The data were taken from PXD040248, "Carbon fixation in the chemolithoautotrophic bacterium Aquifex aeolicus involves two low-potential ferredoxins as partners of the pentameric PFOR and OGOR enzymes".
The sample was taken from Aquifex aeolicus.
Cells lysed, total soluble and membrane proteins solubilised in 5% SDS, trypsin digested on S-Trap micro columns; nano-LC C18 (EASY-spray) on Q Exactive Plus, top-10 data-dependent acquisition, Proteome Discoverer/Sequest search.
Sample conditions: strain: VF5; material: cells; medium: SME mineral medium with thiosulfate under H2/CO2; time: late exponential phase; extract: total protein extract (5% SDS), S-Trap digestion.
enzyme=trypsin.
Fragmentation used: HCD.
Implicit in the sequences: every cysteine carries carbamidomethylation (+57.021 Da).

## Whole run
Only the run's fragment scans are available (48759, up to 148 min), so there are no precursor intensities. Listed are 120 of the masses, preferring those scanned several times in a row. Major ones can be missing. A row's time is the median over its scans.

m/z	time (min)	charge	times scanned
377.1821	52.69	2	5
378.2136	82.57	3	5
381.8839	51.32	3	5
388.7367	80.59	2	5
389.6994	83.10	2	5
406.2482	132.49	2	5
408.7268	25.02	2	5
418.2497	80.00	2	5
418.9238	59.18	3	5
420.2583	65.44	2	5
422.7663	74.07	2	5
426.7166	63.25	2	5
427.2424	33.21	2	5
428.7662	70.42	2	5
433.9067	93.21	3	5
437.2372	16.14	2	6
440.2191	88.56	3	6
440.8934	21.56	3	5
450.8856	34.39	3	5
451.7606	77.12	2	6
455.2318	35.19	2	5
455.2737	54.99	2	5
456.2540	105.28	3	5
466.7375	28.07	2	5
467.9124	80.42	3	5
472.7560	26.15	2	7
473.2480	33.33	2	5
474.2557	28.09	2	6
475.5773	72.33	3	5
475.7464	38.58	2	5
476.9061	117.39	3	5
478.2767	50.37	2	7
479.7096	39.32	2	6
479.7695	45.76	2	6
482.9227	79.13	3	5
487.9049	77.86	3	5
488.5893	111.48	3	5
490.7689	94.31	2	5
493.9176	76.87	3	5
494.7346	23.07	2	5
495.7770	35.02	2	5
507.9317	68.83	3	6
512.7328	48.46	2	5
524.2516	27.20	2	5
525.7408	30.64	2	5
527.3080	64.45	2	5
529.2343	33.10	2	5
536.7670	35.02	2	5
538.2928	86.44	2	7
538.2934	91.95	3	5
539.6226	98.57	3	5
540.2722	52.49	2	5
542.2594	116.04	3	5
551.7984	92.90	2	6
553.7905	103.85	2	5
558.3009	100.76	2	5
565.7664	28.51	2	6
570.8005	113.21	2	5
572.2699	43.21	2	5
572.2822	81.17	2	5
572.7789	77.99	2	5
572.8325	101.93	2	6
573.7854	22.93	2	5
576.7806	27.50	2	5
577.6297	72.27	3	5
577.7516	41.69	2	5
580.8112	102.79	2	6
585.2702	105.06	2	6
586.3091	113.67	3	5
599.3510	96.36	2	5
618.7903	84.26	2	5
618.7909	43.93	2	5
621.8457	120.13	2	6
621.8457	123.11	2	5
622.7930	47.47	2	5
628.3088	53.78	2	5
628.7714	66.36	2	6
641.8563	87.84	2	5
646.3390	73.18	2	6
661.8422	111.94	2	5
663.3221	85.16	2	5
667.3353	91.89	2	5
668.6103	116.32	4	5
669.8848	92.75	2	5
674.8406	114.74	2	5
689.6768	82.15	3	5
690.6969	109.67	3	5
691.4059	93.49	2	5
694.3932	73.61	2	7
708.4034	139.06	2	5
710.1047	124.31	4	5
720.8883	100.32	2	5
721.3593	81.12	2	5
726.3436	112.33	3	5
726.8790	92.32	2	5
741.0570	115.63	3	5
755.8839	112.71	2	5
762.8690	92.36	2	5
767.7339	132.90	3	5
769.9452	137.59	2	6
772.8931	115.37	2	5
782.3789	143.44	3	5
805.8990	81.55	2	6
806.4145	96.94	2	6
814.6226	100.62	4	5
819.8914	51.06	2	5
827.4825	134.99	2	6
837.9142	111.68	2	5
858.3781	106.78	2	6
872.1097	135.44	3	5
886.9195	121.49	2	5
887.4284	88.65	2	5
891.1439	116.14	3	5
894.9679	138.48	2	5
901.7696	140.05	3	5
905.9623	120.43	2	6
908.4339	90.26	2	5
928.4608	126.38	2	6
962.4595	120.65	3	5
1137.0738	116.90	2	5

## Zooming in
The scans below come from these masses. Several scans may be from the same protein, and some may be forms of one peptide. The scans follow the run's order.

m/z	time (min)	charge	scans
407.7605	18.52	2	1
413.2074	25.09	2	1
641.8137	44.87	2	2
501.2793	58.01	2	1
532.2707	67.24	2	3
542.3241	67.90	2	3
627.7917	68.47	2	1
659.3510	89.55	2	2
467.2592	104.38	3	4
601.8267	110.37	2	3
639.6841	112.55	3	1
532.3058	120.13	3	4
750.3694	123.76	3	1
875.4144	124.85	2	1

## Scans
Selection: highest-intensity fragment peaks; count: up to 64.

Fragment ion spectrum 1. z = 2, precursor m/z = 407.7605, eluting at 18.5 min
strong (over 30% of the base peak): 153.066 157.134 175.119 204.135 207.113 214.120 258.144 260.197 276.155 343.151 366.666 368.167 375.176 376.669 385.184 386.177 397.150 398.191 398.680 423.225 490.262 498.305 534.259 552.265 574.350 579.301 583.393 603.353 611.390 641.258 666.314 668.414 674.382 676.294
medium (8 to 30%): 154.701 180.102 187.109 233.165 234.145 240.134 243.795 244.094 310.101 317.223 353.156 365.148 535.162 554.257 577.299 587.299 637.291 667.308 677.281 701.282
Assignments: -
Assignment: unknown

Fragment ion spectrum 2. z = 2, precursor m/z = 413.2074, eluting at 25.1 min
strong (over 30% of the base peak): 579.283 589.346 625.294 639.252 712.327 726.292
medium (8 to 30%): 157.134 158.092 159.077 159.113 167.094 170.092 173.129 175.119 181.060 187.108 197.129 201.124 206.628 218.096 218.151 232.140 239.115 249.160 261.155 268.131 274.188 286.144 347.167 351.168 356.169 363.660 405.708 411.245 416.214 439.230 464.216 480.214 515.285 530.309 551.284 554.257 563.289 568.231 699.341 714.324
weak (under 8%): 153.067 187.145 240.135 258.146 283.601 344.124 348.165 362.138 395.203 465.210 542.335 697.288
Assignments:
  175.119 y1 +R
  439.230 y3 +TY
  554.257 y4 +D
  625.294 y5 +A
  712.327 y6 +S
  201.124 b2 +IS
  158.092 y1-NH3
  173.129 a2
Assignment: ISADTYR
Probability correct: 0.99
Not ruled out: nothing close
From: Hemolysin homolog protein (hlyC, O67884)

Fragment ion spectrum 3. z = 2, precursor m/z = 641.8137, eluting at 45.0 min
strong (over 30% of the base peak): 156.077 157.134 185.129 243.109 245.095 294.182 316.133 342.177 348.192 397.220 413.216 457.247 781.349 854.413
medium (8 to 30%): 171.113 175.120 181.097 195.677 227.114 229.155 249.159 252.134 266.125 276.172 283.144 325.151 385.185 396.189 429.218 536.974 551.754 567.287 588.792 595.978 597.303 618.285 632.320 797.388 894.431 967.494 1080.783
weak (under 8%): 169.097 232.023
Assignments: -
Assignment: not identified

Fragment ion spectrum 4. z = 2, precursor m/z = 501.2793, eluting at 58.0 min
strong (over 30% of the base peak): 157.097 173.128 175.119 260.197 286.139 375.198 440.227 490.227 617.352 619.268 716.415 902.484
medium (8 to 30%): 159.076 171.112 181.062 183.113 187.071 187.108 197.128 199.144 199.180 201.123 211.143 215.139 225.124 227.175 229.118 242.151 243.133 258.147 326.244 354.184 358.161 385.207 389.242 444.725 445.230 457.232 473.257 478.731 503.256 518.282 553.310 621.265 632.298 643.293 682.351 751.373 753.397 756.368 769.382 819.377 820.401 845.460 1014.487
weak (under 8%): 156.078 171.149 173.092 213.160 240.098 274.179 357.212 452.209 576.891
Assignments:
  260.197 y2 +IK
  389.242 y3 +E
  518.282 y4 +E
  617.352 y5 +V
  716.415 y6 +V
  845.460 y7 +E
  902.484 y8 +G
  157.097 b2 +VG
  286.139 b3 +E
  385.207 b4 +V
  258.147 a3
  357.212 a4
  358.161 int. VEE
  457.232 int. EVVE
Assignment: VGEVVEEIK
Probability correct: 0.99
Not ruled out: nothing close
From: Hemolysin homolog protein (hlyC, O67884)

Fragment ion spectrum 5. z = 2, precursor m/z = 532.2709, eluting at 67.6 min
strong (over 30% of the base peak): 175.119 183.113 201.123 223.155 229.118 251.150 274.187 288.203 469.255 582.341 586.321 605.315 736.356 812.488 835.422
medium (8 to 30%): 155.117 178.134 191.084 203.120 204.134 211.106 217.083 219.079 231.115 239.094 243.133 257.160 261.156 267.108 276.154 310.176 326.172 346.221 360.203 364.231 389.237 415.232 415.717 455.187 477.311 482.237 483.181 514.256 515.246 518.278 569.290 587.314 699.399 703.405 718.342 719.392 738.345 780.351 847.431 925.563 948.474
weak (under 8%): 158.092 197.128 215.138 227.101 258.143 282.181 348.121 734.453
Assignments:
  276.154 y2 +EK
  389.237 y3 +L
  518.278 y4 +E
  605.315 y5 +S
  736.356 y6 +M
  835.422 y7 +V
  229.118 b2 +EV
  258.143 y2-H2O
  718.342 y6-H2O
  211.106 b2-H2O
  310.176 b3-H2O
  201.123 a2
  348.121 int. MSE
Assignment: EVVMSELEK
Probability correct: 0.99
Not ruled out: nothing close
From: Nicotinate phosphoribosyltransferase (aq_1056, O67155)
Looks chimeric with: HIILPEVGGK, charge 2, m/z 531.82; its peaks: y2 204.134, b2 251.150, y3 261.156, b3 364.231, y6 586.321, y7 699.399, y8 812.488

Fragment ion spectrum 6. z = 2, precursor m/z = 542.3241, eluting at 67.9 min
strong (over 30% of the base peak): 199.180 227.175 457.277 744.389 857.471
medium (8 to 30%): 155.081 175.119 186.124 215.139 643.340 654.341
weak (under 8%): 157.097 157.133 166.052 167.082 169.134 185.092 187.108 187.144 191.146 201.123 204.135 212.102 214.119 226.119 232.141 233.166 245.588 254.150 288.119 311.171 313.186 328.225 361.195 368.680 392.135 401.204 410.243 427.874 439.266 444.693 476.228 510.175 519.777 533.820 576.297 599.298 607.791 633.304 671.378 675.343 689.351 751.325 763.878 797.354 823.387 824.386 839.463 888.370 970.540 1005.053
Assignments:
  204.135 y2 +GK
  457.277 y5 +PGV
  643.340 y7 +GE
  744.389 y8 +T
  857.471 y9 +I
  227.175 b2 +II
  186.124 y2-H2O
  187.108 y2-NH3
  839.463 y9-H2O
  199.180 a2
  155.081 int. PG
  157.097 int. GV
  187.144 int. IT-CO
  214.119 int. GVG
  215.139 int. IT
  254.150 int. PGV
  288.119 int. TGE
  311.171 int. PGVG
  328.225 int. IIT
  401.204 int. ITGE
Assignment: IIITGEPGVGK
Probability correct: 0.99
Not ruled out: nothing close
From: Nucleoside-triphosphatase THEP1 (aq_1292, O67322)

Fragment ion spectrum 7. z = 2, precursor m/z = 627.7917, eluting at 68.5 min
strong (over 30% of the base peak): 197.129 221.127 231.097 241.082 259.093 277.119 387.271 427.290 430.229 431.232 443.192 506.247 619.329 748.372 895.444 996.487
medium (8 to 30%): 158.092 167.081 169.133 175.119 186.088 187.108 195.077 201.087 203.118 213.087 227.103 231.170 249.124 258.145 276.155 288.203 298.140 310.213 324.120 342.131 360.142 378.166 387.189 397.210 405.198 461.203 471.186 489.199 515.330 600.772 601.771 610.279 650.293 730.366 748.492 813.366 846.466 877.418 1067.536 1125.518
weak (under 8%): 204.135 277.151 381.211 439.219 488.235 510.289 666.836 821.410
Assignments:
  276.155 y2 +EK
  405.198 y3 +E
  506.247 y4 +T
  619.329 y5 +L
  748.372 y6 +E
  895.444 y7 +F
  996.487 y8 +T
  259.093 b2 +EE
  360.142 b3 +T
  258.145 y2-H2O
  387.189 y3-H2O
  488.235 y4-H2O
  730.366 y6-H2O
  439.219 y7-H2O^2
  241.082 b2-H2O
  342.131 b3-H2O
  489.199 b4-H2O
  231.097 a2
  221.127 int. TF-CO
  249.124 int. TF
  277.119 int. FE
  378.166 int. ETF
Assignment: EETFELTEEK
Probability correct: 0.99
Not ruled out: nothing close
From: Hemolysin homolog protein (hlyC, O67884)

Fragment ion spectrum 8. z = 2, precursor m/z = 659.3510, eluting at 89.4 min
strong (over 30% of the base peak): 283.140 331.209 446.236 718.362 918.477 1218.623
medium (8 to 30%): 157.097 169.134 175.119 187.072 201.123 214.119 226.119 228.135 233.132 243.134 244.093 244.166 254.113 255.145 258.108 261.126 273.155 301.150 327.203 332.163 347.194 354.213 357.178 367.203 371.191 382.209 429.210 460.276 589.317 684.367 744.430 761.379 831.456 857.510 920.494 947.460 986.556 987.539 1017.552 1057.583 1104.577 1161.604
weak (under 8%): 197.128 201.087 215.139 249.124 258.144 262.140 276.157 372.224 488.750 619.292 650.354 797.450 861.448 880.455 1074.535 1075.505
Assignments:
  276.157 y2 +EK
  347.194 y3 +A
  460.276 y4 +L
  589.317 y5 +E
  718.362 y6 +E
  831.456 y7 +I
  918.477 y8 +S
  1017.552 y9 +V
  1104.577 y10 +S
  1161.604 y11 +G
  1218.623 y12 +G
  157.097 b2 +VG
  214.119 b3 +G
  301.150 b4 +S
  258.144 y2-H2O
  283.140 b4-H2O
  382.209 b5-H2O
  273.155 a4
  650.354 precursor-H2O^2
Assignment: VGGSVSIEELAEK
Probability correct: 0.99
Not ruled out: nothing close
From: Hemolysin homolog protein (hlyC, O67884)
Looks chimeric with: DAALWDEVKDR, charge 2, m/z 659.33; its peaks: y1 175.119, b2 187.072, b3 258.108, b4 371.191, y6 761.379, y7 947.460

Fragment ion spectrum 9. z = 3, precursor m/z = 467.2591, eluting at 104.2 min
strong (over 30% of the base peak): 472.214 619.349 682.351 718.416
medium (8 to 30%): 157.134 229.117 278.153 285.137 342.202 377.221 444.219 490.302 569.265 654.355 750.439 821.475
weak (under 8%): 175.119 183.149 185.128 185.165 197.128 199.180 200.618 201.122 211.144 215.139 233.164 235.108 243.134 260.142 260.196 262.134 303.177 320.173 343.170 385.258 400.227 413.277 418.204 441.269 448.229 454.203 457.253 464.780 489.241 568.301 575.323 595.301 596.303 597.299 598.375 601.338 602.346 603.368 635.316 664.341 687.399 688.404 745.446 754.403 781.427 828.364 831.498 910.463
Assignments:
  278.153 y2 +MK
  377.221 y3 +V
  490.302 y4 +L
  619.349 y5 +E
  718.416 y6 +V
  831.498 y7 +L
  464.780 y8^2 +P
  343.170 b3 +REG
  472.214 b4 +E
  569.265 b5 +P
  285.137 b5^2
  682.351 b6 +L
  910.463 b8 +VE
  260.142 y2-H2O
  601.338 y5-H2O
  454.203 b4-H2O
  664.341 b6-H2O
  444.219 a4
  654.355 a6
  183.149 int. PL-CO
  201.122 int. VE-CO
  211.144 int. PL
  215.139 int. EL-CO
  229.117 int. VE
  243.134 int. EL
  342.202 int. LVE
  441.269 int. VELV
Assignment: REGEPLVELVMK
Probability correct: 0.99
Not ruled out: nothing close
From: Nicotinate phosphoribosyltransferase (aq_1056, O67155)

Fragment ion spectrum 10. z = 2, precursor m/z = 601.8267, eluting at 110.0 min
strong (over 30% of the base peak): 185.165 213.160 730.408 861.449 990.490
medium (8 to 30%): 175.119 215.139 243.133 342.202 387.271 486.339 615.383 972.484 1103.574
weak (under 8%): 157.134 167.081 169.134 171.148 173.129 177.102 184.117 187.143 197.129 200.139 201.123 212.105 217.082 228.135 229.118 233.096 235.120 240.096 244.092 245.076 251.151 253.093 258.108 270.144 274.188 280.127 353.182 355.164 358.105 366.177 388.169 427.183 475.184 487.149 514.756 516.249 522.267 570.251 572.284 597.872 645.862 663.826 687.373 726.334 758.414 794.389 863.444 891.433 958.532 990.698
Assignments:
  175.119 y1 +R
  274.188 y2 +V
  387.271 y3 +L
  486.339 y4 +V
  615.383 y5 +E
  730.408 y6 +D
  861.449 y7 +M
  990.490 y8 +E
  1103.574 y9 +L
  213.160 b2 +VL
  342.202 b3 +E
  972.484 y8-H2O
  185.165 a2
  201.123 int. EV-CO
  215.139 int. LE-CO
  217.082 int. DE-CO
  229.118 int. EV
  243.133 int. LE
  245.076 int. DE
  475.184 int. MDEV
Assignment: VLEMDEVLVR
Probability correct: 0.99
Not ruled out: nothing close
From: Hemolysin homolog protein (hlyC, O67884)

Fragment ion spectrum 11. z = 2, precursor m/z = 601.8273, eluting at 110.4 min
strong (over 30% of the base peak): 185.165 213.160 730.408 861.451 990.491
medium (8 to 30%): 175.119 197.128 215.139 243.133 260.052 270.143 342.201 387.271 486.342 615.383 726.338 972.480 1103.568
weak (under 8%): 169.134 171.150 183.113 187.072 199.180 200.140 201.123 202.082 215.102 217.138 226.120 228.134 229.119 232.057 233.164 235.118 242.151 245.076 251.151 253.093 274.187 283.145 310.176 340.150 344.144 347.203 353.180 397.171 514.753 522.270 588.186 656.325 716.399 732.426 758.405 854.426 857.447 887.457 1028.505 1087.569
The same precursor as scan 10 and at about the same time. Recurring here: that scan's y2, y3, y4, y5, y6, y7, y8 and y9.
Assignments:
  175.119 y1 +R
  274.187 y2 +V
  387.271 y3 +L
  486.342 y4 +V
  615.383 y5 +E
  730.408 y6 +D
  861.451 y7 +M
  990.491 y8 +E
  1103.568 y9 +L
  213.160 b2 +VL
  342.201 b3 +E
  972.480 y8-H2O
  185.165 a2
  201.123 int. EV-CO
  215.139 int. LE-CO
  229.119 int. EV
  243.133 int. LE
  245.076 int. DE
  344.144 int. DEV
Assignment: VLEMDEVLVR
Probability correct: 0.99
Not ruled out: nothing close
From: Hemolysin homolog protein (hlyC, O67884)

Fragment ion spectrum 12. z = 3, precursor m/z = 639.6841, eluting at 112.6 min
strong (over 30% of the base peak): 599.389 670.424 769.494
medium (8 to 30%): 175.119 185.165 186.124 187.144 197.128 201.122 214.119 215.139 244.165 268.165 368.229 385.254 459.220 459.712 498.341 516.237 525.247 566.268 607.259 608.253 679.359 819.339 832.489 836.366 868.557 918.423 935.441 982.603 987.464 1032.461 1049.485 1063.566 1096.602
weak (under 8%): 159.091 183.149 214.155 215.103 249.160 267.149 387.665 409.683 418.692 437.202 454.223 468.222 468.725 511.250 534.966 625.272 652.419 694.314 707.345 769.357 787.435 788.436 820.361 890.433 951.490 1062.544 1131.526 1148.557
Assignments:
  175.119 y1 +R
  385.254 y3 +PI
  498.341 y4 +I
  599.389 y5 +T
  670.424 y6 +A
  769.494 y7 +V
  868.557 y8 +V
  982.603 y9 +N
  625.272 b5
  836.366 b7 +PN
  418.692 b7^2
  935.441 b8 +V
  468.222 b8^2
  1049.485 b9 +N
  525.247 b9^2
  1148.557 b10 +V
  368.229 y3-NH3
  652.419 y6-H2O
  607.259 b5-H2O
  608.253 b5-NH3
  819.339 b7-NH3
  409.683 b7-H2O^2
  918.423 b8-NH3
  459.220 b8-H2O^2
  459.712 b8-NH3^2
  1032.461 b9-NH3
  516.237 b9-H2O^2
  1131.526 b10-NH3
  566.268 b10-NH3^2
  214.155 a2
  186.124 int. NV-CO
  187.144 int. TI-CO
  197.128 int. TI-H2O
  214.119 int. NV
  215.139 int. TI
  468.725 b8^2 isotope
Assignment: QIMHDPNVNVVATIPIR
Probability correct: 0.99
Not ruled out: nothing close
From: Nucleoside-triphosphatase THEP1 (aq_1292, O67322)

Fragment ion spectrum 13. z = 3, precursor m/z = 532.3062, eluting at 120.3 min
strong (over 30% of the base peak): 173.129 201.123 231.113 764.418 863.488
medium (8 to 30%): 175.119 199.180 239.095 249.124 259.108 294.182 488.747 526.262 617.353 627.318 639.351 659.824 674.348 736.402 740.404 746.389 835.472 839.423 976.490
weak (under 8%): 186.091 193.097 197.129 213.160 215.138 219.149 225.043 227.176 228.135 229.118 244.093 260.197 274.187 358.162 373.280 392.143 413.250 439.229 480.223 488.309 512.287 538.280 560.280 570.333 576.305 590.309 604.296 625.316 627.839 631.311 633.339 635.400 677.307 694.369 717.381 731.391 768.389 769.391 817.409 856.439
Assignments: -
Assignment: no confident match
Part of the spectrum fits: EFGGEVHAEISYTR, charge 3, m/z 532.25; its peaks: y1 175.119, y3 439.229, y4 526.262, y6 768.389, y7 839.423, y8 976.490

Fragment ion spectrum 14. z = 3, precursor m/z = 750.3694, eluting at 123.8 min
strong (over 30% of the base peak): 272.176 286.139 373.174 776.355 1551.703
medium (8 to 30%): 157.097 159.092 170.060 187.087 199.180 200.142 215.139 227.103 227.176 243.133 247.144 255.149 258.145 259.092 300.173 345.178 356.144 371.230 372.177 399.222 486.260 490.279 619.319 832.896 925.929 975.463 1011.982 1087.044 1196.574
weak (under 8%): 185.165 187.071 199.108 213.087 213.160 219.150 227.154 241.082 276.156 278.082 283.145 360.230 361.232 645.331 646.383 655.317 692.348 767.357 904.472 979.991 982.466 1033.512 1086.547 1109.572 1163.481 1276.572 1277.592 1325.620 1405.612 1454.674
Assignments:
  276.156 y2 +EK
  646.383 y5 +KEI
  904.472 y7 +EE
  1033.512 y8 +E
  1196.574 y9 +Y
  1325.620 y10 +E
  1454.674 y11 +E
  1551.703 y12 +P
  776.355 y12^2
  832.896 y13^2 +I
  925.929 y15^2 +GE
  975.463 y16^2 +V
  300.173 b2 +WI
  258.145 y2-H2O
  371.230 y3-H2O
  767.357 y12-H2O^2
  272.176 a2
  157.097 int. VG
  185.165 int. IV-CO
  187.071 int. GE
  199.108 int. PE-CO
  213.160 int. IV
  215.139 int. EI-CO
  227.103 int. PE
  241.082 int. EE-H2O
  243.133 int. EI
  259.092 int. EE
  286.139 int. VGE
  356.144 int. PEE
  372.177 int. EIE
  159.092 imm W
Assignment: WIVGEIPEEYEEEKEIEK
Probability correct: 0.99
Not ruled out: nothing close
From: Hemolysin homolog protein (hlyC, O67884)

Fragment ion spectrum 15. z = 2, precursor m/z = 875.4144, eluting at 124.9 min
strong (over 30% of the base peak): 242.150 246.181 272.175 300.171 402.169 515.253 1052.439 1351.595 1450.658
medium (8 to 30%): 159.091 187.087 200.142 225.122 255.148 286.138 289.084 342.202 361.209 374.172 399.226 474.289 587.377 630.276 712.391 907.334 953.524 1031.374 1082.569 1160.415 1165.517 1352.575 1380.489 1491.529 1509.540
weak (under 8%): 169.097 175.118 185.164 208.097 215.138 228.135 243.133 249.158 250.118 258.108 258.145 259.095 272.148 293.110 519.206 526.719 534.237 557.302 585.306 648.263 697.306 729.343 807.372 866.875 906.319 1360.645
Against scan 14, this peptide measures about 499.27 Da lighter. Shared peaks include scan 14's b2. Shifted by that mass, divided by the ion's charge: that scan's y8 to 534.237 (y4 here), y9 to 697.306 (y5 here), y12 to 1052.439 (y8 here), y12^2 to 526.719 (y8^2 here).
Assignments:
  534.237 y4
  697.306 y5 +Y
  1052.439 y8 +PEE
  526.719 y8^2
  1165.517 y9 +I
  1351.595 y11 +GE
  1450.658 y12 +V
  300.171 b2 +WI
  585.306 b5 +VGE
  258.145 y2-H2O
  272.175 a2
  286.138 int. VGE
  399.226 int. IVGE
  519.206 int. PEEY
  159.091 imm W
Assignment: WIVGEIPEEYEEEK
Probability correct: 0.90
Not ruled out: nothing close
From: Hemolysin homolog protein (hlyC, O67884)

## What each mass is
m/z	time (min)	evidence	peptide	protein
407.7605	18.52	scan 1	not assigned	-
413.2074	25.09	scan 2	ISADTYR	hlyC
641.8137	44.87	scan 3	not assigned	-
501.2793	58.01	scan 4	VGEVVEEIK	hlyC
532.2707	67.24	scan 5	EVVMSELEK	Nicotinate phosphoribosyltransferase (O67155)
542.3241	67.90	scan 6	IIITGEPGVGK	aq_1292
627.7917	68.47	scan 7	EETFELTEEK	hlyC
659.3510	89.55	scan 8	VGGSVSIEELAEK	hlyC
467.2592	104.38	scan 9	REGEPLVELVMK	Nicotinate phosphoribosyltransferase (O67155)
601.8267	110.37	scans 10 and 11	VLEMDEVLVR	hlyC
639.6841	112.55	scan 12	QIMHDPNVNVVATIPIR	aq_1292
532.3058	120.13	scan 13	not assigned	-
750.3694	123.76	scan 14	WIVGEIPEEYEEEKEIEK	hlyC
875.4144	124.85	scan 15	WIVGEIPEEYEEEK	hlyC

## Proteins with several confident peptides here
- Scans 2, 4, 7, 8, 10, 11, 14 and 15: 7 peptides of Hemolysin homolog protein (hlyC, O67884). These scans cover residues 163-172, 197-206, 224-232 and 321-358 of its 422 residues.
- Scans 5 and 9: 2 peptides of Nicotinate phosphoribosyltransferase (aq_1056, O67155). These scans cover residues 369-380 and 396-404 of its 426 residues.
- Scans 6 and 12: 2 peptides of Nucleoside-triphosphatase THEP1 (aq_1292, O67322). These scans cover residues 3-13 and 124-140 of its 178 residues.